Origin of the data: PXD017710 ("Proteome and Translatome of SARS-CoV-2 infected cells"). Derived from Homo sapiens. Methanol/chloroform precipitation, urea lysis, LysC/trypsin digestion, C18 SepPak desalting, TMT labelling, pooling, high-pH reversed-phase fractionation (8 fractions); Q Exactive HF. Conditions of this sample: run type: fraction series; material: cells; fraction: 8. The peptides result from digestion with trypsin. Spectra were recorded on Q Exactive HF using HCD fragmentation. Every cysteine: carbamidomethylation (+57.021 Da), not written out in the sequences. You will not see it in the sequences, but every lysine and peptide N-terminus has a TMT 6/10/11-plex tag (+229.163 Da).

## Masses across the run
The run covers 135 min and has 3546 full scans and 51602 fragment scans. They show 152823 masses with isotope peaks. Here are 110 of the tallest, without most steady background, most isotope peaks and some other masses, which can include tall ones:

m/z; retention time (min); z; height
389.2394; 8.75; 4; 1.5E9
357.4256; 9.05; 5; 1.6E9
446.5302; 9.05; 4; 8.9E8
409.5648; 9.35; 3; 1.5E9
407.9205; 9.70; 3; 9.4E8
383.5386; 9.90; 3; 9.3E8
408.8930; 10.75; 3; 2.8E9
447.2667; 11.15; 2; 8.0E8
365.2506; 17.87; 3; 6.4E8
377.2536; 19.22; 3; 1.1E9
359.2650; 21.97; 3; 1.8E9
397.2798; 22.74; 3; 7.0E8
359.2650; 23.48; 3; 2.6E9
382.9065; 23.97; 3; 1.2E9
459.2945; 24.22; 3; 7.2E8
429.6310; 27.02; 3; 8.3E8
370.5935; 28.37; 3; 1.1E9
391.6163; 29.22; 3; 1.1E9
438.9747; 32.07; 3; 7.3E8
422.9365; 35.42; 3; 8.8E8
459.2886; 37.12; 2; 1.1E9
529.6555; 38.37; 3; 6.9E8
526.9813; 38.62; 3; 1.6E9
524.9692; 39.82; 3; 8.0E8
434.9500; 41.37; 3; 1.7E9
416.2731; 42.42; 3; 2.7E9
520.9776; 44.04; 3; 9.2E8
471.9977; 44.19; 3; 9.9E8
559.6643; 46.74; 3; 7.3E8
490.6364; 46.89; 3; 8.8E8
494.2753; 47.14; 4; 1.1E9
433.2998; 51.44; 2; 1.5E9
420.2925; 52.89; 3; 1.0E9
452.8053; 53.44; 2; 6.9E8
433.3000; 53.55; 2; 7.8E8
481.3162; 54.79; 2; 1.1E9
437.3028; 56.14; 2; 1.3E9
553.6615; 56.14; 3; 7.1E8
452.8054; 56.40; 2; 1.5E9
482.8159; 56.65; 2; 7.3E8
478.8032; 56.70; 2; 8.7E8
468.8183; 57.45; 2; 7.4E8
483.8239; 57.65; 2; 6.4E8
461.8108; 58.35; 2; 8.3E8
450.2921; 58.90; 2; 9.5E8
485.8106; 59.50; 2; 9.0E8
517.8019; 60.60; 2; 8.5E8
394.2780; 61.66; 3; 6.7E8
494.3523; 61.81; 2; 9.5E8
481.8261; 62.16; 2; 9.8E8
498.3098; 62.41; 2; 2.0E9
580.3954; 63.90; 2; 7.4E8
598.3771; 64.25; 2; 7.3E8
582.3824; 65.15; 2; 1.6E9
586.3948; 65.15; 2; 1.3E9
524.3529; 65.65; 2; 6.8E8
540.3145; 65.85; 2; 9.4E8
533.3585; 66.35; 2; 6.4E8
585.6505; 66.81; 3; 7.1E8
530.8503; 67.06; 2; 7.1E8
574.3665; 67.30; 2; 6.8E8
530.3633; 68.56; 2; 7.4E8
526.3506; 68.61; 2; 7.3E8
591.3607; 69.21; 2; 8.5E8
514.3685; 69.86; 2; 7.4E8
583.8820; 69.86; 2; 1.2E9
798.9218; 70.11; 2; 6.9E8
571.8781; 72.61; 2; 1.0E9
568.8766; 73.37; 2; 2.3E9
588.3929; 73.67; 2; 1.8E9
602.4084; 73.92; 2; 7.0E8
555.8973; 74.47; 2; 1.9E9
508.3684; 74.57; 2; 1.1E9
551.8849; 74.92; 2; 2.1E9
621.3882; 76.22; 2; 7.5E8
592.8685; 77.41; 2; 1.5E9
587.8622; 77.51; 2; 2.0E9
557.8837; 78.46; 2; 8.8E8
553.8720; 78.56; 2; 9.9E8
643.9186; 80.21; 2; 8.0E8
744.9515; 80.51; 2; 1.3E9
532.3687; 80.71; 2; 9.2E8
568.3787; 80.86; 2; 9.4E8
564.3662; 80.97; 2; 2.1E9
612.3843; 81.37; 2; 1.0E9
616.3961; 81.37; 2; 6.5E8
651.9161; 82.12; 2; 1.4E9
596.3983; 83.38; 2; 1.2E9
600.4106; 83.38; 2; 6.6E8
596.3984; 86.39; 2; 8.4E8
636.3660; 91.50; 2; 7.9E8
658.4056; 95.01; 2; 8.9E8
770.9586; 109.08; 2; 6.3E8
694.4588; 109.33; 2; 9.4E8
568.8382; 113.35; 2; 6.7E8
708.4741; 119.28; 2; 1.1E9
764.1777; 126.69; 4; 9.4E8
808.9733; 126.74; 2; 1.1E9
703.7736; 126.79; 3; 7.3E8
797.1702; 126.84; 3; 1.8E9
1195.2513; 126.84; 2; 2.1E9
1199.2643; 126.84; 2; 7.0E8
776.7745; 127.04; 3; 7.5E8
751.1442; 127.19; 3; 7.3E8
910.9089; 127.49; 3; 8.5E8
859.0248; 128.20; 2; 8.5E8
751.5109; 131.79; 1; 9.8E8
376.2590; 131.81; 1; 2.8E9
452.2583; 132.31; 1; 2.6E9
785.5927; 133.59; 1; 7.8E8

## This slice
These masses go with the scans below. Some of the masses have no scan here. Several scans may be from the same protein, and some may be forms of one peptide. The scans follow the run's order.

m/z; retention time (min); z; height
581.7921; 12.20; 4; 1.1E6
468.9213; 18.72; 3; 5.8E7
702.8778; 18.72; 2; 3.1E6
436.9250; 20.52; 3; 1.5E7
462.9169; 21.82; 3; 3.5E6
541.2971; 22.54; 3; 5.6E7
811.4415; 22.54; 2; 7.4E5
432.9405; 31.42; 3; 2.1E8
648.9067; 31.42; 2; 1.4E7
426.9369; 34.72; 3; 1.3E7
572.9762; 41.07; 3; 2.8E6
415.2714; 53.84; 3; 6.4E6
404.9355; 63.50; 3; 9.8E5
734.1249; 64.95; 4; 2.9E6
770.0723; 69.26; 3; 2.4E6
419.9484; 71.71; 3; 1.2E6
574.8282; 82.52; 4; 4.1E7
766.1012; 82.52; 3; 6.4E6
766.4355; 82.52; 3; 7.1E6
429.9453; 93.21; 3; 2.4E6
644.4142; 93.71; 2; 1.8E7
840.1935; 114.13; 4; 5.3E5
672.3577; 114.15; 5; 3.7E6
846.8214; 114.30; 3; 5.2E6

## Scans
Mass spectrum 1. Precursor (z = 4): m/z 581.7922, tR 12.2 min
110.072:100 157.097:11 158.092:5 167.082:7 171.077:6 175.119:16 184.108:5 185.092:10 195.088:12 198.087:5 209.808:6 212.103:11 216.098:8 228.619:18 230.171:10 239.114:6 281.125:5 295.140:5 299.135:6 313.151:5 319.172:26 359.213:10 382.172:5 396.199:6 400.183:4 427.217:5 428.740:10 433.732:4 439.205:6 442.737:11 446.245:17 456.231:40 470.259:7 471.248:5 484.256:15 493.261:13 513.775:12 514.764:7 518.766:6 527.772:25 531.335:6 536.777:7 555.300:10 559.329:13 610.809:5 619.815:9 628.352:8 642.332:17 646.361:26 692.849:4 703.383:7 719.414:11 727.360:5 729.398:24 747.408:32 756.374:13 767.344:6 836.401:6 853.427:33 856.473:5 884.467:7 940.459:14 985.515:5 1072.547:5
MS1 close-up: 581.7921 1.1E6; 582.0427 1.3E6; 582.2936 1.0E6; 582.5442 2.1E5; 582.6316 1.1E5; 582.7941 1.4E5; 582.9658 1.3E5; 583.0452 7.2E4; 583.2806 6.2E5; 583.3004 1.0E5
Ranking:
1. ESLSTHTSPSQSPNSVHGSR, 99%
Protein: Rabenosyn-5 (RBSN, Q9H1K0)
Peak labels: immonium H at 110.07 | int. SP-CO at 157.10 | y1-NH3+ at 158.09 | int. SP-H2O at 167.08 | y1+ at 175.12 | int. PN-CO at 184.11 | int. SP at 185.09 | int. HG at 195.09 | int. SQ-H2O at 198.09 | int. PN at 212.10 | int. SQ at 216.10 | y4++ at 228.62 | cleaved tag at 230.17 | int. TH at 239.11 | int. SPN-H2O at 281.13 | int. PSQ-H2O at 295.14 | int. SPN at 299.14 | int. PSQ at 313.15 | y3+ at 319.17 | b1+ at 359.21 | int. SPSQ at 400.18 | y8++ at 427.22 | b6-H2O++ at 433.73 | y4-NH3+ at 439.21 | b6++ at 442.74 | b2+ at 446.25 | y4+ at 456.23 | b7-H2O++ at 484.26 | b7++ at 493.26 | b8-H2O++ at 527.77 | a3+ at 531.34 | b8++ at 536.78 | y5+ at 555.30 | b3+ at 559.33 | b10-H2O++ at 619.82 | b4-H2O+ at 628.35 | y6+ at 642.33 | b4+ at 646.36 | b11++ at 692.85 | a5+ at 719.41 | b12-H2O++ at 727.36 | b5-H2O+ at 729.40 | b5+ at 747.41 | y7+ at 756.37 | y8-NH3+ at 836.40 | y8+ at 853.43 | a6+ at 856.47 | b6+ at 884.47 | y9+ at 940.46 | b7+ at 985.52 | b8+ at 1072.55

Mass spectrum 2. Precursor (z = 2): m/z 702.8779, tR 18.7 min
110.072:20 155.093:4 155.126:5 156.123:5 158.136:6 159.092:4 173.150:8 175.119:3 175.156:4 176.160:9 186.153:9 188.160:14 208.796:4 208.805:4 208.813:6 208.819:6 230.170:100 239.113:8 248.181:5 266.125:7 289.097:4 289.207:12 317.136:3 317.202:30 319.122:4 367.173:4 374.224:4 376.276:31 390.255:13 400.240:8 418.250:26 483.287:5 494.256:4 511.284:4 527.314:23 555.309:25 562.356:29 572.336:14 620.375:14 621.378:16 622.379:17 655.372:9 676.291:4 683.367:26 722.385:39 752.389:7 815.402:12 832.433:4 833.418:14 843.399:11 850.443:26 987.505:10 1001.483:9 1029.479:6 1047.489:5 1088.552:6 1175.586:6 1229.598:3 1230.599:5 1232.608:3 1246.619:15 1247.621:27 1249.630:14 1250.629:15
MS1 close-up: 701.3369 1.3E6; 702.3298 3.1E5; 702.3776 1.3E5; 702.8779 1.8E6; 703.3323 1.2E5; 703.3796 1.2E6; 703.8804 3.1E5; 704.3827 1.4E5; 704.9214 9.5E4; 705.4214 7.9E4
Ranking:
1. STHQCWK, 99%
Protein: Inorganic pyrophosphatase 2, mitochondrial (PPA2, Q9H2U2)
Peak labels: immonium H at 110.07 | immonium W at 159.09 | cleaved tag at 230.17 | int. TH at 239.11 | int. HQ at 266.13 | int. QC at 289.10 | a1+ at 289.21 | b1+ at 317.20 | int. THQ at 367.17 | y1+ at 376.28 | a2+ at 390.26 | b2-H2O+ at 400.24 | b2+ at 418.25 | y5++ at 494.26 | a3+ at 527.31 | b3+ at 555.31 | y2+ at 562.36 | a4+ at 655.37 | b4+ at 683.37 | y3+ at 722.39 | a5+ at 815.40 | y4-H2O+ at 832.43 | y4-NH3+ at 833.42 | b5+ at 843.40 | y4+ at 850.44 | y5+ at 987.51 | a6+ at 1001.48 | b6+ at 1029.48 | y6+ at 1088.55

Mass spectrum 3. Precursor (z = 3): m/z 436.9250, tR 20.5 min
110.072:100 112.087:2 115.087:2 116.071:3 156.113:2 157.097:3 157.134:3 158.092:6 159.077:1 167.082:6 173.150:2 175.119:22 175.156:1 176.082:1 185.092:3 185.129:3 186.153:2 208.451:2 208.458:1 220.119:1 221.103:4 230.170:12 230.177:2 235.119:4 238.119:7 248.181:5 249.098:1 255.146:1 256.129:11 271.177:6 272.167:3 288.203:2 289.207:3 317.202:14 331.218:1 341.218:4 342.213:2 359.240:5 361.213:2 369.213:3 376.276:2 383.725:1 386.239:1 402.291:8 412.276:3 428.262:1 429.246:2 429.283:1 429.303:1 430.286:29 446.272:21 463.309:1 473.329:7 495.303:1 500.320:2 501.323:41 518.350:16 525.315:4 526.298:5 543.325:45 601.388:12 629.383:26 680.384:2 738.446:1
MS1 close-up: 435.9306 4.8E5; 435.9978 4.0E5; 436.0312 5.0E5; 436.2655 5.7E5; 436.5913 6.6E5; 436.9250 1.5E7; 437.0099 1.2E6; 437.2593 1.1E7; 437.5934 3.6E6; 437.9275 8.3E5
Ranking:
1. SLAQHPSALR, 99%
Protein: Integrator complex assembly factor BRAT1 (BRAT1, Q6PJG6)
Peak labels: immonium H at 110.07 | immonium R-NH3 at 112.09 | int. PS-CO at 157.10 | int. LA-CO at 157.13 | y1-NH3+ at 158.09 | int. SA at 159.08 | int. PS-H2O at 167.08 | y1+ at 175.12 | int. PS at 185.09 | int. LA at 185.13 | cleaved tag at 230.17 | int. HP at 235.12 | int. PSA-H2O at 238.12 | int. PSA at 256.13 | y2-NH3+ at 271.18 | y5++ at 272.17 | y2+ at 288.20 | a1+ at 289.21 | b1+ at 317.20 | y3-NH3+ at 342.21 | y3+ at 359.24 | int. PSAL at 369.21 | b5++ at 383.73 | a2+ at 402.29 | b2-H2O+ at 412.28 | y4-H2O+ at 428.26 | y4-NH3+ at 429.25 | b2+ at 430.29 | y4+ at 446.27 | a3+ at 473.33 | b3+ at 501.32 | y5-H2O+ at 525.32 | y5-NH3+ at 526.30 | y5+ at 543.33 | a4+ at 601.39 | b4+ at 629.38 | y6+ at 680.38

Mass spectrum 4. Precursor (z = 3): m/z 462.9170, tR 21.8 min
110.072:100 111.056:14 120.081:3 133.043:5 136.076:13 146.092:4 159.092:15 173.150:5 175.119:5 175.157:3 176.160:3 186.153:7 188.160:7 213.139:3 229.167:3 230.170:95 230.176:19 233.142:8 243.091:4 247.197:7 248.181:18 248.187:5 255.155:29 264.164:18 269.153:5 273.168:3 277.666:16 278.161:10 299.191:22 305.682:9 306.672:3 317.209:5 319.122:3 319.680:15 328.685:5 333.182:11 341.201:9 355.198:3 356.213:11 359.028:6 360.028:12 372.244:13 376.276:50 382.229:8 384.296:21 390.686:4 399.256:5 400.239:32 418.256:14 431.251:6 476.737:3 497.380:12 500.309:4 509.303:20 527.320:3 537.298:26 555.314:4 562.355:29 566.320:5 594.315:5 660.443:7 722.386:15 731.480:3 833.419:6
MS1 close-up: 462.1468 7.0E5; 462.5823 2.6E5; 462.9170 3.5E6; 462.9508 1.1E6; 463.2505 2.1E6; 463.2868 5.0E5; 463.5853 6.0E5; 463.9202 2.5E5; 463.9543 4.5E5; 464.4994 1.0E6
Ranking: unknown

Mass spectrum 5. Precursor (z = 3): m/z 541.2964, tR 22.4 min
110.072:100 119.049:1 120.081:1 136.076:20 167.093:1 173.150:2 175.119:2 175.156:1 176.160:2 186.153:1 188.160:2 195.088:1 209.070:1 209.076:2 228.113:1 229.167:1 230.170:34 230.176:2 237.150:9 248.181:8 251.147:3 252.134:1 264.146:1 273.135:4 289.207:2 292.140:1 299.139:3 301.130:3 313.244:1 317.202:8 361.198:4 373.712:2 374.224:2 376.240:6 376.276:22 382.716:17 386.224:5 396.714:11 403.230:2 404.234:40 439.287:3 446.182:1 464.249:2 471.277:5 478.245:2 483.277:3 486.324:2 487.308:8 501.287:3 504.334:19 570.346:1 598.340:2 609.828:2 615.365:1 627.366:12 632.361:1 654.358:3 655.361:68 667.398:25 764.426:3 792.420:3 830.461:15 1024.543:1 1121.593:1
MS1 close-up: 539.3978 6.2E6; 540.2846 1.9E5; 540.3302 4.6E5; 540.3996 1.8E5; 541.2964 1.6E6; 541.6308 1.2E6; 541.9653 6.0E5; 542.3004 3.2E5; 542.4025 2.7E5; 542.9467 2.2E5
Ranking:
1. SSPPGHYYQK, 99%
Protein: OCIA domain-containing protein 1 (OCIAD1, Q9NX40)
Peak labels: immonium H at 110.07 | immonium Y at 136.08 | int. GH-CO at 167.09 | int. GH at 195.09 | cleaved tag at 230.17 | int. PPG at 252.13 | int. HY-CO at 273.14 | a1+ at 289.21 | int. PGH at 292.14 | int. HY at 301.13 | b1+ at 317.20 | a2+ at 376.24 | y1+ at 376.28 | b2-H2O+ at 386.22 | b6++ at 396.71 | b2+ at 404.23 | b7++ at 478.25 | b3-H2O+ at 483.28 | y2-H2O+ at 486.32 | y2-NH3+ at 487.31 | b3+ at 501.29 | y2+ at 504.33 | a4+ at 570.35 | b4+ at 598.34 | y8++ at 609.83 | a5+ at 627.37 | b5+ at 655.36 | y3+ at 667.40 | a6+ at 764.43 | b6+ at 792.42 | y4+ at 830.46 | y6+ at 1024.54 | y7+ at 1121.59

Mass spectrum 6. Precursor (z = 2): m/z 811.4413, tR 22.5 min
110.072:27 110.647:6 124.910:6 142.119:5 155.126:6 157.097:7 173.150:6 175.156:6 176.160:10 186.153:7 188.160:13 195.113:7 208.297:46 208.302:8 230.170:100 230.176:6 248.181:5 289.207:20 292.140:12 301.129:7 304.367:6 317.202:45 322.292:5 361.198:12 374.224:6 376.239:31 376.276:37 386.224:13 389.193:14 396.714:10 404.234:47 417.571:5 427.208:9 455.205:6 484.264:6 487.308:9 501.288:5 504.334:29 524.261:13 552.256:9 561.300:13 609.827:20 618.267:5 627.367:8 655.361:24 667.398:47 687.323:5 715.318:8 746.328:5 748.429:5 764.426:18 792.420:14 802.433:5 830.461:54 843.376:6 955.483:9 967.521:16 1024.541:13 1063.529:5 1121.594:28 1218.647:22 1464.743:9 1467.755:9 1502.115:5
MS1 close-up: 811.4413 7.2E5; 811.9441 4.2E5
Same neutral mass as scan 5, in a different charge state and at about the same time. Recurring here: scan 5's b6++, y1+, y2+, y3+, y4+, y6+, y7+ and y8++.
Ranking:
1. SSPPGHYYQK, 99%
Protein: OCIA domain-containing protein 1 (OCIAD1, Q9NX40)
Peak labels: immonium H at 110.07 | int. PP at 195.11 | cleaved tag at 230.17 | a1+ at 289.21 | int. PGH at 292.14 | int. HY at 301.13 | b1+ at 317.20 | a2+ at 376.24 | y1+ at 376.28 | b2-H2O+ at 386.22 | int. PPGH at 389.19 | b6++ at 396.71 | b2+ at 404.23 | int. PGHY at 455.21 | y5++ at 484.26 | y2-NH3+ at 487.31 | b3+ at 501.29 | y2+ at 504.33 | int. PPGHY at 552.26 | y7++ at 561.30 | y8++ at 609.83 | int. PGHYY at 618.27 | a5+ at 627.37 | b5+ at 655.36 | y3+ at 667.40 | int. PPGHYY at 715.32 | int. PGHYYQ at 746.33 | a6+ at 764.43 | b6+ at 792.42 | precursor-H2O++ at 802.43 | y4+ at 830.46 | b7+ at 955.48 | y5+ at 967.52 | y6+ at 1024.54 | y7+ at 1121.59 | y8+ at 1218.65

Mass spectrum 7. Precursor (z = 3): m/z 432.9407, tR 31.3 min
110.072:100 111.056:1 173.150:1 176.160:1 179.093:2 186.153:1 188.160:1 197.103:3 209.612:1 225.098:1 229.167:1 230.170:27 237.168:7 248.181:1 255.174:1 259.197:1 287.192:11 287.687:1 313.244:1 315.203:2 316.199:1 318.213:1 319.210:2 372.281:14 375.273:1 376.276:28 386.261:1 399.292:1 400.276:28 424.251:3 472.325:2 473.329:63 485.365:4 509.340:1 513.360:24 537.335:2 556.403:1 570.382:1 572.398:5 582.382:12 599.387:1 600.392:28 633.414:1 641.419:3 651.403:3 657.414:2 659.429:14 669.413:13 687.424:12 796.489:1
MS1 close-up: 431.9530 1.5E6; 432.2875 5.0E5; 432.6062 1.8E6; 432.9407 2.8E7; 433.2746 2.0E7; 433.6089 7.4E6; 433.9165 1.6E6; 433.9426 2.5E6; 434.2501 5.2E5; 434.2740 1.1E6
Ranking:
1. GILSSHPK, 99%
Protein: OCIA domain-containing protein 1 (OCIAD1, Q9NX40)
Peak labels: immonium H at 110.07 | int. SH-CO at 197.10 | int. SH at 225.10 | cleaved tag at 230.17 | y2++ at 237.17 | a1+ at 259.20 | b1+ at 287.19 | a2+ at 372.28 | y1+ at 376.28 | b2+ at 400.28 | y2+ at 473.33 | a3+ at 485.37 | b3+ at 513.36 | a4+ at 572.40 | b4-H2O+ at 582.38 | b4+ at 600.39 | a5+ at 659.43 | b5-H2O+ at 669.41 | b5+ at 687.42

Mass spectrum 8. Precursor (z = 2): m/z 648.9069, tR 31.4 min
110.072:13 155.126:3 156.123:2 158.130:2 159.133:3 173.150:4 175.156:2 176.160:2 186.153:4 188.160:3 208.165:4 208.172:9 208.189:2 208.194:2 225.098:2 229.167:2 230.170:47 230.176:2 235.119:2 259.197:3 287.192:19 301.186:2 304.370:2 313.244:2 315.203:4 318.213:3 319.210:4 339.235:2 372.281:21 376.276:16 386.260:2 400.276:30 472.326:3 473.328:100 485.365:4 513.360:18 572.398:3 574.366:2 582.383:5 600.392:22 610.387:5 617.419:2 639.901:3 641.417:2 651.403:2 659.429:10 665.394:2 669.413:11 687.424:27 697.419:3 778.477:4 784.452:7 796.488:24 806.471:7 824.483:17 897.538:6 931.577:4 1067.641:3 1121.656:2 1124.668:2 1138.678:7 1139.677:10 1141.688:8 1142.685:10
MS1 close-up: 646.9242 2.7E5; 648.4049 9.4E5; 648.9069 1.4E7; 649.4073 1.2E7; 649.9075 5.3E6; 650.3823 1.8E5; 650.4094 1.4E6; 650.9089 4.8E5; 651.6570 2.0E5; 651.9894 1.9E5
The same neutral mass as scan 7, in a different charge state and at about the same time. Recurring here: scan 7's b1+, b2+, b3+, b4+, b5+, y1+ and y2+.
Ranking:
1. GILSSHPK, 99%
Protein: OCIA domain-containing protein 1 (OCIAD1, Q9NX40)
Peak labels: immonium H at 110.07 | int. SH at 225.10 | cleaved tag at 230.17 | int. HP at 235.12 | a1+ at 259.20 | b1+ at 287.19 | a2+ at 372.28 | y1+ at 376.28 | b2+ at 400.28 | y2+ at 473.33 | a3+ at 485.37 | b3+ at 513.36 | a4+ at 572.40 | b4-H2O+ at 582.38 | b4+ at 600.39 | y3+ at 610.39 | precursor-H2O++ at 639.90 | a5+ at 659.43 | b5-H2O+ at 669.41 | b5+ at 687.42 | y4+ at 697.42 | y5+ at 784.45 | a6+ at 796.49 | b6-H2O+ at 806.47 | b6+ at 824.48 | y6+ at 897.54

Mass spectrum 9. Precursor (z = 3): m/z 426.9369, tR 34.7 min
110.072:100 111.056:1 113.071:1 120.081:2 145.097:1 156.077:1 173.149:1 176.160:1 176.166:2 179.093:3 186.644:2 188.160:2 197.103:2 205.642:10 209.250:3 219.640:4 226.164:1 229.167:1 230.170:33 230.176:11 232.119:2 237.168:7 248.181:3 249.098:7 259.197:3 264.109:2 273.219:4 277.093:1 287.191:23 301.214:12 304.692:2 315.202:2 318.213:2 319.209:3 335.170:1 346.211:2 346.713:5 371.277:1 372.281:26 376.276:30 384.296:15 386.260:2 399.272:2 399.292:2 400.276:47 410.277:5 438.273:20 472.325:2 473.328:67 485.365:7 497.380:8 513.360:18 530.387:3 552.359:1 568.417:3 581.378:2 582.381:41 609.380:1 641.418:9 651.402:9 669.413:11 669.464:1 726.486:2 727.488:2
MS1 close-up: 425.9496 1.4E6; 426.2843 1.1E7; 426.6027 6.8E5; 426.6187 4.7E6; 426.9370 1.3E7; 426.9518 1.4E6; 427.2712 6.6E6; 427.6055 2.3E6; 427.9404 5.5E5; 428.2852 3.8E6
Relative to scan 8, the neutral mass is about 18.01 Da lighter. Shared peaks include scan 8's b1+, b2+, b3+, y1+ and y2+. Moved by the same mass: scan 8's b4+ to 582.38, b5+ to 669.41.
Ranking:
1. GILS[-18.0106]SHPK, 65%
2. GILSS[-18.0106]HPK, 20%
Protein: OCIA domain-containing protein 1 (OCIAD1, Q9NX40)
Peak labels, taking the likeliest candidate: immonium H at 110.07 | cleaved tag at 230.17 | y2++ at 237.17 | a1+ at 259.20 | b1+ at 287.19 | a2+ at 372.28 | y1+ at 376.28 | b2+ at 400.28 | y2+ at 473.33 | a3+ at 485.37 | b3+ at 513.36 | b4+ at 582.38 | a5+ at 641.42 | b5-H2O+ at 651.40 | b5+ at 669.41

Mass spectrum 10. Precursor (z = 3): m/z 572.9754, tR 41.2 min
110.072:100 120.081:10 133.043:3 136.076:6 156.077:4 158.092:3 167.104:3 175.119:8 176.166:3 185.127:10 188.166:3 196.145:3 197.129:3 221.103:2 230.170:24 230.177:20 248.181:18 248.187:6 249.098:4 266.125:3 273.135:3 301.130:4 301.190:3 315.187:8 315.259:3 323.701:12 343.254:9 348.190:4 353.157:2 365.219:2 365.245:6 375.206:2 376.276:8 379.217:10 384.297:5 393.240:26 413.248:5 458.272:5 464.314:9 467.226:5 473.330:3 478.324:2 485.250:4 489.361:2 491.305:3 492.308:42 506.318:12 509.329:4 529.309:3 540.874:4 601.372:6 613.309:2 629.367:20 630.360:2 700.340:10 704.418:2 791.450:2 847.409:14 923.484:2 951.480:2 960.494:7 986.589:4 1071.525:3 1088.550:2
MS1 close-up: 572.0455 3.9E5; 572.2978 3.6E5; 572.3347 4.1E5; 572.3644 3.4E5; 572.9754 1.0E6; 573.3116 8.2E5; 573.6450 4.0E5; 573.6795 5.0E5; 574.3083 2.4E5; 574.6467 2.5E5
Ranking: unassigned

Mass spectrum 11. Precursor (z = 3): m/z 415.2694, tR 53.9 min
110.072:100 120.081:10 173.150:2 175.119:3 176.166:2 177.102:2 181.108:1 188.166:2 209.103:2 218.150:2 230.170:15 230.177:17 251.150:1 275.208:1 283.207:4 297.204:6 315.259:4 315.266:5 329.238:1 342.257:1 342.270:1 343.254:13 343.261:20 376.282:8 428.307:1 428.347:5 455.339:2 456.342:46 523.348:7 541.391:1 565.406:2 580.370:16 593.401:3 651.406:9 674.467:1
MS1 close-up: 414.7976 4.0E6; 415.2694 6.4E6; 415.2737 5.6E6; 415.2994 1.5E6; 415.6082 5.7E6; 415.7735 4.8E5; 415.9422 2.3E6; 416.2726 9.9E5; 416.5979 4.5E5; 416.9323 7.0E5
Ranking:
1. LLHAGFK, 85%
2. ILHAGFK, 15%
Protein: Prothrombin (F2, P00735, Bos taurus), a common contaminant
Peak labels, taking the likeliest candidate: immonium H at 110.07 | immonium F at 120.08 | int. HA-CO at 181.11 | int. HA at 209.10 | cleaved tag at 230.17 | int. LH at 251.15 | b3++ at 297.20 | a1+ at 315.26 | b1+ at 343.25 | y1+ at 376.28 | a2+ at 428.35 | b2+ at 456.34 | y2+ at 523.35 | a3+ at 565.41 | y3+ at 580.37 | b3+ at 593.40 | y4+ at 651.41

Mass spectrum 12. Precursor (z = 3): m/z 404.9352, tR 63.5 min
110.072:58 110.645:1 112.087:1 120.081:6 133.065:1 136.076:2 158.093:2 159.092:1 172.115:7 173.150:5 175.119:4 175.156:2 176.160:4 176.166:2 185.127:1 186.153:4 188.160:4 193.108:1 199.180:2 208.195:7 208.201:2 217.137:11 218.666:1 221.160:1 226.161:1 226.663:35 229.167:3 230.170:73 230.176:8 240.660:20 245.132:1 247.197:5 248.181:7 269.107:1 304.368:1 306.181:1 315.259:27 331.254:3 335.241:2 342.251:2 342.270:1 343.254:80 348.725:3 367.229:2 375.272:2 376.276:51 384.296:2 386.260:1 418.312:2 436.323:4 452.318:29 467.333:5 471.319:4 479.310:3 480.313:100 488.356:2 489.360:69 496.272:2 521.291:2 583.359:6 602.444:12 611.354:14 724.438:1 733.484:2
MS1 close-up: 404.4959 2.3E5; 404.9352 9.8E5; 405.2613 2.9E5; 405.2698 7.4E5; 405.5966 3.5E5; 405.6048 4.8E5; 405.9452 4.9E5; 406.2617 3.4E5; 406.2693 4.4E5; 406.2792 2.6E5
Ranking: none found

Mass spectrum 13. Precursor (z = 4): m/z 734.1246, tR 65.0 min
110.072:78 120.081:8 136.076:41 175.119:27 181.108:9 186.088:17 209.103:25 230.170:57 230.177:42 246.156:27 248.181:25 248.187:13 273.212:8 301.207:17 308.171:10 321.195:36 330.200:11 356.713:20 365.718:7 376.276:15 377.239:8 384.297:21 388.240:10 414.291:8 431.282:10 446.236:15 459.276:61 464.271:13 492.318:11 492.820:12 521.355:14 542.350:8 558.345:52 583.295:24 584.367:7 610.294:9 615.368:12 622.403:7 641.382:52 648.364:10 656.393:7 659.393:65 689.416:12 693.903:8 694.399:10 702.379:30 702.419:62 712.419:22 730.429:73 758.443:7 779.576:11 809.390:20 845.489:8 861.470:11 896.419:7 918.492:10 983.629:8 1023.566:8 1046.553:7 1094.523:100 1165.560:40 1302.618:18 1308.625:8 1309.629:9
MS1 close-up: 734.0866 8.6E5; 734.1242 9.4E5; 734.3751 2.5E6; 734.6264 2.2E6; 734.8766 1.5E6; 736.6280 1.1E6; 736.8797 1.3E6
Ranking:
1. ASAVTAMGQLSSQGLHAPTSPEHAEAR, 99%
Protein: Integrator complex assembly factor BRAT1 (BRAT1, Q6PJG6)
Peak labels: immonium H at 110.07 | y1+ at 175.12 | int. HA-CO at 181.11 | int. GQ at 186.09 | int. HA at 209.10 | cleaved tag at 230.17 | y2+ at 246.16 | a1+ at 273.21 | b1+ at 301.21 | int. GLH at 308.17 | b2+ at 388.24 | a3+ at 431.28 | y4+ at 446.24 | b3+ at 459.28 | b4+ at 558.35 | y5+ at 583.30 | b5-H2O+ at 641.38 | b5+ at 659.39 | b6-H2O+ at 712.42 | b6+ at 730.43 | y7+ at 809.39 | b7+ at 861.47 | y8+ at 896.42 | b8+ at 918.49 | b9+ at 1046.55 | y10+ at 1094.52 | y11+ at 1165.56 | y12+ at 1302.62 | y26-NH3++ at 1308.63

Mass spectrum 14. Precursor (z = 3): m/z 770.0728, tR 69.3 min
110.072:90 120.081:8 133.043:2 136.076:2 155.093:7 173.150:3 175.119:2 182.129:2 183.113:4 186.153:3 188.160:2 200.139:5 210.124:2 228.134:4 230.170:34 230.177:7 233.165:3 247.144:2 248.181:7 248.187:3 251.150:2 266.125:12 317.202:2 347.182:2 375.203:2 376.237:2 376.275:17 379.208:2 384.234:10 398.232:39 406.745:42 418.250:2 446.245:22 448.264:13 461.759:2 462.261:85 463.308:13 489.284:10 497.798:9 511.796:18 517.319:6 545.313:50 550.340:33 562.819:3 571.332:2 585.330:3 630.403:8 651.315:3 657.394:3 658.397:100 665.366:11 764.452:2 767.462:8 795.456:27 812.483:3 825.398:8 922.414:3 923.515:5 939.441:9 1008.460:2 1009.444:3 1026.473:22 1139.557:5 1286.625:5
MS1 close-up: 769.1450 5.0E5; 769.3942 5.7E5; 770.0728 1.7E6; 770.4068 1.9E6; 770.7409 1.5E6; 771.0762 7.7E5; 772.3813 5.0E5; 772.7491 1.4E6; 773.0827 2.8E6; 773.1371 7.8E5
Ranking:
1. SEVLHQVFISNCDSSK, 99%
Protein: N-acetylgalactosaminyltransferase 7 (GALNT7, Q86SF2)
Peak labels: immonium H at 110.07 | immonium F at 120.08 | immonium C(cam) at 133.04 | int. QV-CO at 200.14 | int. QV at 228.13 | cleaved tag at 230.17 | int. VF at 247.14 | int. LH at 251.15 | int. HQ at 266.13 | b1+ at 317.20 | int. QVF at 375.20 | y1+ at 376.28 | int. LHQ at 379.21 | b5++ at 398.23 | a2+ at 418.25 | b2+ at 446.25 | b6++ at 462.26 | y2+ at 463.31 | b7++ at 511.80 | a3+ at 517.32 | b3+ at 545.31 | y3+ at 550.34 | b8++ at 585.33 | a4+ at 630.40 | b4+ at 658.40 | y4+ at 665.37 | a5+ at 767.46 | b5+ at 795.46 | y5+ at 825.40 | y6-NH3+ at 922.41 | b6+ at 923.52 | y6+ at 939.44 | y7-H2O+ at 1008.46 | y7-NH3+ at 1009.44 | y7+ at 1026.47 | y8+ at 1139.56 | y9+ at 1286.63

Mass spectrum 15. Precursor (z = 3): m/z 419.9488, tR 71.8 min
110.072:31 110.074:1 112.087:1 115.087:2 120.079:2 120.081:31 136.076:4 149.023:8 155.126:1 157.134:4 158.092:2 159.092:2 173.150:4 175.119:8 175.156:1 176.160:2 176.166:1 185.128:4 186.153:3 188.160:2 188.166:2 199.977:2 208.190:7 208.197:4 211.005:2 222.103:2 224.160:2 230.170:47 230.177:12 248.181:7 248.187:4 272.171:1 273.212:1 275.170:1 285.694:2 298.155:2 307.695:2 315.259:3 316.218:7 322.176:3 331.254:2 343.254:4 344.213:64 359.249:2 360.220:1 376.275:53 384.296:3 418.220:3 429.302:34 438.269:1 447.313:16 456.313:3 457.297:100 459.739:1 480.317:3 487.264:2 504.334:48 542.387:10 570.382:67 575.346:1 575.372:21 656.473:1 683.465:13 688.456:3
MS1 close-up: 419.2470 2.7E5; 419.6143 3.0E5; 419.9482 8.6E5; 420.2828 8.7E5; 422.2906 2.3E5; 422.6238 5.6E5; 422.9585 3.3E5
Ranking:
1. NLLLAGAK, 99%
Protein: Rabankyrin-5 (ANKFY1, Q9P2R3)
Peak labels: int. LA-CO at 157.13 | int. LA at 185.13 | y2++ at 224.16 | cleaved tag at 230.17 | a1+ at 316.22 | b1+ at 344.21 | y1-NH3+ at 359.25 | y1+ at 376.28 | a2+ at 429.30 | y2+ at 447.31 | b2+ at 457.30 | y3+ at 504.33 | a3+ at 542.39 | b3+ at 570.38 | y4+ at 575.37 | b4+ at 683.47 | y5+ at 688.46

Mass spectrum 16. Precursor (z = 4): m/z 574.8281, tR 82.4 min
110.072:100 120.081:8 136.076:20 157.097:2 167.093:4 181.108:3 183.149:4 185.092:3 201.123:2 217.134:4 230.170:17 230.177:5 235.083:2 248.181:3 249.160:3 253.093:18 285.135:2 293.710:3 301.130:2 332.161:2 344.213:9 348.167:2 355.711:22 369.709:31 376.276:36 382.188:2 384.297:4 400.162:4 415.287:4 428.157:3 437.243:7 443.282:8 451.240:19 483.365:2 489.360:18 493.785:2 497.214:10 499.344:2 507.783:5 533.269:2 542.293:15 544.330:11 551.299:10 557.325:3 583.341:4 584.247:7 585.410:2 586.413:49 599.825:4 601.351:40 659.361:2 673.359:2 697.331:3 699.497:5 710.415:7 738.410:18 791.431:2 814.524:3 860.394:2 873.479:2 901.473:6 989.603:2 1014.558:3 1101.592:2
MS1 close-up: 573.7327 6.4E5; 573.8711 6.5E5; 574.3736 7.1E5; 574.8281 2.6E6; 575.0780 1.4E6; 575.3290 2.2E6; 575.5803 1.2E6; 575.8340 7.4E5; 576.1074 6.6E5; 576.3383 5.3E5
Ranking:
1. NVTGHYISPFHDIPLK, 99%
Protein: Inorganic pyrophosphatase 2, mitochondrial (PPA2, Q9H2U2)
Peak labels: immonium H at 110.07 | immonium F at 120.08 | immonium Y at 136.08 | int. SP-CO at 157.10 | int. SP at 185.09 | int. VT at 201.12 | cleaved tag at 230.17 | int. HD at 253.09 | int. FH at 285.14 | y3++ at 293.71 | int. HY at 301.13 | int. SPF at 332.16 | b1+ at 344.21 | b5++ at 369.71 | y1+ at 376.28 | int. PFH at 382.19 | int. FHD at 400.16 | a2+ at 415.29 | b2+ at 443.28 | b6++ at 451.24 | y2+ at 489.36 | int. PFHD at 497.21 | b7++ at 507.78 | b12+++ at 533.27 | b8-H2O++ at 542.29 | b3+ at 544.33 | b8++ at 551.30 | b4-H2O+ at 583.34 | y3+ at 586.41 | b9++ at 599.83 | b4+ at 601.35 | b10++ at 673.36 | y4+ at 699.50 | a5+ at 710.42 | b5+ at 738.41 | y5+ at 814.52 | a6+ at 873.48 | b6+ at 901.47 | b7+ at 1014.56 | b8+ at 1101.59

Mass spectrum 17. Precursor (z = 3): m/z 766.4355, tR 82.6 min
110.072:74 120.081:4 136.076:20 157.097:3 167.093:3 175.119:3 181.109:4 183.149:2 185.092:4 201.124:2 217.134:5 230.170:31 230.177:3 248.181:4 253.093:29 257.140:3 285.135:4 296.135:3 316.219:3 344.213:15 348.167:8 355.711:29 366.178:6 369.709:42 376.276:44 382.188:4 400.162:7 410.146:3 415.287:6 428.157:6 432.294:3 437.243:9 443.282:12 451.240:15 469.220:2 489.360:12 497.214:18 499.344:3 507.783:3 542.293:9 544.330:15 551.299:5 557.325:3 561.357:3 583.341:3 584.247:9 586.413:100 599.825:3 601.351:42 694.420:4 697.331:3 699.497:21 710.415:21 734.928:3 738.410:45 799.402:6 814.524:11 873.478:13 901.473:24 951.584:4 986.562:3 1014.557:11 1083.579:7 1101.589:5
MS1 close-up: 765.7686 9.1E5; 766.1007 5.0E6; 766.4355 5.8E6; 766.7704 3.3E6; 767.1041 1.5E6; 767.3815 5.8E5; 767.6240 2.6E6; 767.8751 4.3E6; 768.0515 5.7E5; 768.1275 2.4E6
Ranking:
1. NVTGHYISPFHDIPLK at M+1, 99%
Protein: Inorganic pyrophosphatase 2, mitochondrial (PPA2, Q9H2U2)
Peak labels: immonium H at 110.07 | immonium F at 120.08 | immonium Y at 136.08 | int. SP-CO at 157.10 | int. SP at 185.09 | int. VT at 201.12 | cleaved tag at 230.17 | int. HD at 253.09 | int. FH-CO at 257.14 | int. FH at 285.14 | int. TGH at 296.14 | a1+ at 316.22 | b1+ at 344.21 | int. HDI at 366.18 | b5++ at 369.71 | y1+ at 376.28 | int. PFH at 382.19 | int. FHD at 400.16 | a2+ at 415.29 | b2+ at 443.28 | b6++ at 451.24 | int. SPFH at 469.22 | y2+ at 489.36 | int. PFHD at 497.21 | b7++ at 507.78 | b8-H2O++ at 542.29 | b3+ at 544.33 | b8++ at 551.30 | b4-H2O+ at 583.34 | y3+ at 586.41 | b9++ at 599.83 | b4+ at 601.35 | y4+ at 699.50 | a5+ at 710.42 | b5+ at 738.41 | b12++ at 799.40 | y5+ at 814.52 | a6+ at 873.48 | b6+ at 901.47 | y6+ at 951.58 | a7+ at 986.56 | b7+ at 1014.56 | b8-H2O+ at 1083.58 | b8+ at 1101.59

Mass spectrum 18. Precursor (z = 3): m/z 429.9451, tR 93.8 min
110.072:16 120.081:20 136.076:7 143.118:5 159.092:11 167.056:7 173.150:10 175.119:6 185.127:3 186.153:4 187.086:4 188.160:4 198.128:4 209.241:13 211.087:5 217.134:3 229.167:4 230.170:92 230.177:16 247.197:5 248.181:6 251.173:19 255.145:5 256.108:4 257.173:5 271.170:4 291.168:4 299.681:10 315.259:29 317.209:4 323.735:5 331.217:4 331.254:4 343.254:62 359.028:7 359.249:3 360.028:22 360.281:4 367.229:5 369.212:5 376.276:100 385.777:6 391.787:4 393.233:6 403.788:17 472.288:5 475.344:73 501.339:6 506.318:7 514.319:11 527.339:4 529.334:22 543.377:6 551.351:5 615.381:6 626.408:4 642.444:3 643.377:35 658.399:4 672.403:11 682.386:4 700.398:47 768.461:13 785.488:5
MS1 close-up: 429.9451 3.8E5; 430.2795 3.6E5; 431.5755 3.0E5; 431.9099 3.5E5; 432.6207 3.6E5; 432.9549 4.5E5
Ranking:
1. LWNGLVK, 99%
Protein: N-acetylgalactosaminyltransferase 7 (GALNT7, Q86SF2)
Peak labels: immonium W at 159.09 | cleaved tag at 230.17 | a1+ at 315.26 | b1+ at 343.25 | y1-NH3+ at 359.25 | y1+ at 376.28 | y2+ at 475.34 | a2+ at 501.34 | b2+ at 529.33 | a3+ at 615.38 | b3+ at 643.38 | a4+ at 672.40 | b4-H2O+ at 682.39 | b4+ at 700.40

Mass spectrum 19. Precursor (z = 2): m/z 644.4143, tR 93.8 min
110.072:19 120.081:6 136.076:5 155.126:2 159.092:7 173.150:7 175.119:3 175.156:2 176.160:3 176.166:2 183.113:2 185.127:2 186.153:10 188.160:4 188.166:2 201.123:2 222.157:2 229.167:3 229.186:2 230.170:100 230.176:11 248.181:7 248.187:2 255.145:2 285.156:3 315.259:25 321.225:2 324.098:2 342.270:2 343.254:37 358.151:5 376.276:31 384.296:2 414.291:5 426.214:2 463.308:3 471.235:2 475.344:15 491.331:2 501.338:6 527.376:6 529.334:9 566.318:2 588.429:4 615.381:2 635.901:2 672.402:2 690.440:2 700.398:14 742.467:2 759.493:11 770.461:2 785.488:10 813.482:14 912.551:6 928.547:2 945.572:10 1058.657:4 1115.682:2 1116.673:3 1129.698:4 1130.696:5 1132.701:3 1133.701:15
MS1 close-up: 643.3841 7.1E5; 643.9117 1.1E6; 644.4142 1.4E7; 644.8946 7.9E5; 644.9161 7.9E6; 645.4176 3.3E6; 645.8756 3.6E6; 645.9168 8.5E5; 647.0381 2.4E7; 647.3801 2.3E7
Same neutral mass as scan 18, in a different charge state and at about the same time. Shared peaks include scan 18's b1+, b2+, b4+, y1+ and y2+.
Ranking:
1. LWNGLVK, 95%
Protein: N-acetylgalactosaminyltransferase 7 (GALNT7, Q86SF2)
Peak labels: immonium W at 159.09 | cleaved tag at 230.17 | int. NGL at 285.16 | a1+ at 315.26 | b1+ at 343.25 | int. WNG at 358.15 | y1+ at 376.28 | int. WNGL at 471.24 | y2+ at 475.34 | a2+ at 501.34 | b2+ at 529.33 | y3+ at 588.43 | a3+ at 615.38 | precursor-NH3++ at 635.90 | a4+ at 672.40 | b4+ at 700.40 | y5-NH3+ at 742.47 | y5+ at 759.49 | a5+ at 785.49 | b5+ at 813.48 | b6+ at 912.55 | y6-NH3+ at 928.55 | y6+ at 945.57

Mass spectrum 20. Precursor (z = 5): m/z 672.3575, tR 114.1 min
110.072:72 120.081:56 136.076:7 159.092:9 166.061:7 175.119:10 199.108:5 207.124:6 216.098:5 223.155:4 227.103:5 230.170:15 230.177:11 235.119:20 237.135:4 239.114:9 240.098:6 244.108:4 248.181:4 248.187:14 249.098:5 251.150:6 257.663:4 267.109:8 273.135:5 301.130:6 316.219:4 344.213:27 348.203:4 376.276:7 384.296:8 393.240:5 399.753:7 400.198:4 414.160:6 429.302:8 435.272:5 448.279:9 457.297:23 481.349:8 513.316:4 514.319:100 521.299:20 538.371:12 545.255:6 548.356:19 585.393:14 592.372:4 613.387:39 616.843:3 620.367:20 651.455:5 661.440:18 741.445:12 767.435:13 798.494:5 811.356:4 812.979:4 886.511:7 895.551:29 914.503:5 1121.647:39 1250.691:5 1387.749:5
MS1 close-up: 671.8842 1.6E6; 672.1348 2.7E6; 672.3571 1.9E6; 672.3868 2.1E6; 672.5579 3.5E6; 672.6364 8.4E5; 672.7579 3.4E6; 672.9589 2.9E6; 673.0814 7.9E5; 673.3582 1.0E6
Ranking:
1. NLGVQQSQGWVHYMIHEPEPHILLFR, 99%
Protein: Cyclin-dependent kinases regulatory subunit 1 (CKS1B, P61024)
Peak labels: immonium H at 110.07 | immonium F at 120.08 | immonium Y at 136.08 | immonium W at 159.09 | y1+ at 175.12 | int. EP-CO at 199.11 | int. PH-CO at 207.12 | int. QS at 216.10 | int. IH-CO at 223.16 | int. EP at 227.10 | cleaved tag at 230.17 | int. PH at 235.12 | int. VH at 237.14 | int. HE-CO at 239.11 | int. GW at 244.11 | int. HE-H2O at 249.10 | int. IH at 251.15 | int. HE at 267.11 | int. HY-CO at 273.14 | int. HY at 301.13 | a1+ at 316.22 | b1+ at 344.21 | int. PHI at 348.20 | y6++ at 399.75 | int. VHY at 400.20 | a2+ at 429.30 | y3+ at 435.27 | y7++ at 448.28 | b2+ at 457.30 | b3+ at 514.32 | int. HYMI at 545.26 | y4+ at 548.36 | a4+ at 585.39 | b4+ at 613.39 | y10-H2O++ at 616.84 | y5+ at 661.44 | b5+ at 741.45 | y6+ at 798.49 | y7+ at 895.55 | y9+ at 1121.65 | y10+ at 1250.69 | y11+ at 1387.75

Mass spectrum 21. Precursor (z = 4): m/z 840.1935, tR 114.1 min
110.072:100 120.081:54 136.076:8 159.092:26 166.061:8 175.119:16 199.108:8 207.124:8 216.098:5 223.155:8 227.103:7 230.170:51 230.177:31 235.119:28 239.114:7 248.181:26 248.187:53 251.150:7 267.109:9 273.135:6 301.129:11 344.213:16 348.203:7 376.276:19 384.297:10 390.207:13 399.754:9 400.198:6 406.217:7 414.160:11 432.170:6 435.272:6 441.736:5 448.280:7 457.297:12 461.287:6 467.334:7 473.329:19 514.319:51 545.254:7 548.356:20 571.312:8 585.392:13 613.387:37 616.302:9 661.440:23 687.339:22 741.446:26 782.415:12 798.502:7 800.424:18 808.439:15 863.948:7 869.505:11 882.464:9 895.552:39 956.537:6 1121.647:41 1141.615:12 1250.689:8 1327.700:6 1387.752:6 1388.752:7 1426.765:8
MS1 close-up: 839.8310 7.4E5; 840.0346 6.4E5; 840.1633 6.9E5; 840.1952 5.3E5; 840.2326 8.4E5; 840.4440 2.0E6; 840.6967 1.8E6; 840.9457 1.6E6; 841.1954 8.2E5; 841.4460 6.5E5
Same neutral mass as scan 20, in a different charge state and at about the same time. Shared peaks include scan 20's y5+, y6+, y6++, y7+, y7++, y9+, y10+ and y11+.
Ranking:
1. NLGVQQSQGWVHYMIHEPEPHILLFR, 99%
Protein: Cyclin-dependent kinases regulatory subunit 1 (CKS1B, P61024)
Peak labels: immonium H at 110.07 | immonium F at 120.08 | immonium Y at 136.08 | immonium W at 159.09 | y1+ at 175.12 | int. EP-CO at 199.11 | int. PH-CO at 207.12 | int. QS at 216.10 | int. IH-CO at 223.16 | int. EP at 227.10 | cleaved tag at 230.17 | int. PH at 235.12 | int. HE-CO at 239.11 | int. IH at 251.15 | int. HE at 267.11 | int. HY-CO at 273.14 | int. HY at 301.13 | b1+ at 344.21 | int. PHI at 348.20 | y6++ at 399.75 | int. VHY at 400.20 | int. HYM at 432.17 | y3+ at 435.27 | y7++ at 448.28 | b2+ at 457.30 | int. PHIL at 461.29 | b3+ at 514.32 | int. HYMI at 545.25 | y4+ at 548.36 | a4+ at 585.39 | b4+ at 613.39 | y5+ at 661.44 | b5+ at 741.45 | b12++ at 782.42 | y6+ at 798.50 | b13++ at 863.95 | b6+ at 869.51 | y7+ at 895.55 | b7+ at 956.54 | y9+ at 1121.65 | b9+ at 1141.62 | y10+ at 1250.69 | b10+ at 1327.70 | y11+ at 1387.75 | y11+ M+1 at 1388.75 | b11+ at 1426.77

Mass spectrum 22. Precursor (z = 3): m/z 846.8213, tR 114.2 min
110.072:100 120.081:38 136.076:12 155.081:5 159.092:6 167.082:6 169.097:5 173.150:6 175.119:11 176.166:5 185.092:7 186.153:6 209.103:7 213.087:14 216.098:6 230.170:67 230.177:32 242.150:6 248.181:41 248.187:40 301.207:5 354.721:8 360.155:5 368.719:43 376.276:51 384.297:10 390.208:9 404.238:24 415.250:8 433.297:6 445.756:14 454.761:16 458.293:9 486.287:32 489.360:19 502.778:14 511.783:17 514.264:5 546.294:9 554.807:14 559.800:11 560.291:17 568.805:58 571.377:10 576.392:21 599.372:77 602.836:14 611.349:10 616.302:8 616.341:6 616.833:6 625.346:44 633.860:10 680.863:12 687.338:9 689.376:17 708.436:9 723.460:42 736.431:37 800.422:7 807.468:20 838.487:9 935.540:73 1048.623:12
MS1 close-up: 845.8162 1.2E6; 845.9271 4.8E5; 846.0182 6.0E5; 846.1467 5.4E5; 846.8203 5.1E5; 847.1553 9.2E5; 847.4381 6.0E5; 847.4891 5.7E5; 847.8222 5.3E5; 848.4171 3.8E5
Ranking:
1. ANALHATNNLQIIPDFSLK, 99%
Protein: Rabankyrin-5 (ANKFY1, Q9P2R3)
Peak labels: immonium H at 110.07 | immonium F at 120.08 | int. PD-CO at 185.09 | int. HA at 209.10 | int. PD at 213.09 | int. TN at 216.10 | cleaved tag at 230.17 | int. LQ at 242.15 | b1+ at 301.21 | int. PDF at 360.16 | b5++ at 368.72 | y1+ at 376.28 | b6++ at 404.24 | b2+ at 415.25 | b7-H2O++ at 445.76 | b7++ at 454.76 | a3+ at 458.29 | b3+ at 486.29 | y2+ at 489.36 | b8-H2O++ at 502.78 | b8++ at 511.78 | b9-H2O++ at 559.80 | b9-NH3++ at 560.29 | b9++ at 568.81 | a4+ at 571.38 | y3+ at 576.39 | b4+ at 599.37 | b10-H2O++ at 616.34 | b10-NH3++ at 616.83 | b10++ at 625.35 | b11-NH3++ at 680.86 | b11++ at 689.38 | a5+ at 708.44 | y4+ at 723.46 | b5+ at 736.43 | b6+ at 807.47 | y5+ at 838.49 | y6+ at 935.54 | y7+ at 1048.62

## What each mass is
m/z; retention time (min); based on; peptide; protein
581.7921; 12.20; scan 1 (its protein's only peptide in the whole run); ESLSTHTSPSQSPNSVHGSR; RBSN (rests on one peptide)
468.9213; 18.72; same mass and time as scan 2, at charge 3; STHQCWK; PPA2
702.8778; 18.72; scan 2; STHQCWK; PPA2
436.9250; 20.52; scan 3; SLAQHPSALR; BRAT1
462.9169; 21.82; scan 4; unknown; -
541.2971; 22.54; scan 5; SSPPGHYYQK; OCIAD1
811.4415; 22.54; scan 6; SSPPGHYYQK; OCIAD1
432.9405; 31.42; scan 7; GILSSHPK; OCIAD1
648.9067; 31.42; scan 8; GILSSHPK; OCIAD1
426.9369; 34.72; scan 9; GILS[-18.0106]SHPK (site uncertain); OCIAD1
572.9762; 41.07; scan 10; unknown; -
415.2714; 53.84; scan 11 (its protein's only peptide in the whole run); LLHAGFK; F2 of Bos taurus, a contaminant (rests on one peptide)
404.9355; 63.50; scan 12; unknown; -
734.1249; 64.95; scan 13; ASAVTAMGQLSSQGLHAPTSPEHAEAR; BRAT1
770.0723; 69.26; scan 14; SEVLHQVFISNCDSSK; GALNT7
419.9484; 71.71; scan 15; NLLLAGAK; ANKFY1
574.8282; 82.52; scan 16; NVTGHYISPFHDIPLK; PPA2
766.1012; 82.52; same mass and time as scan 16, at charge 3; NVTGHYISPFHDIPLK; PPA2
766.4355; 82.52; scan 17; NVTGHYISPFHDIPLK at M+1; PPA2
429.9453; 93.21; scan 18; LWNGLVK; GALNT7
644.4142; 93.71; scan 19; LWNGLVK; GALNT7
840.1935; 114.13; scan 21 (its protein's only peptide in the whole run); NLGVQQSQGWVHYMIHEPEPHILLFR; CKS1B (rests on one peptide)
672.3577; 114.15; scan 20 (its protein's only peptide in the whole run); NLGVQQSQGWVHYMIHEPEPHILLFR; CKS1B (rests on one peptide)
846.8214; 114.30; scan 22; ANALHATNNLQIIPDFSLK; ANKFY1

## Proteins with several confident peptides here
- Scans 2, 16 and 17: 2 peptides of Inorganic pyrophosphatase 2, mitochondrial (PPA2, Q9H2U2). These scans cover residues 54-69 and 270-276 of its 334 residues.
- Scans 3 and 13: 2 peptides of Integrator complex assembly factor BRAT1 (BRAT1, Q6PJG6). These scans cover residues 129-138 and 563-589 of its 821 residues.
- Scans 5, 6, 7, 8 and 9: 2 peptides of OCIA domain-containing protein 1 (OCIAD1, Q9NX40). These scans cover residues 65-72 and 122-131 of its 245 residues.
- Scans 14, 18 and 19: 2 peptides of N-acetylgalactosaminyltransferase 7 (GALNT7, Q86SF2). These scans cover residues 264-270 and 629-644 of its 657 residues.
- Scans 15 and 22: 2 peptides of Rabankyrin-5 (ANKFY1, Q9P2R3). These scans cover residues 567-585 and 924-931 of its 1169 residues.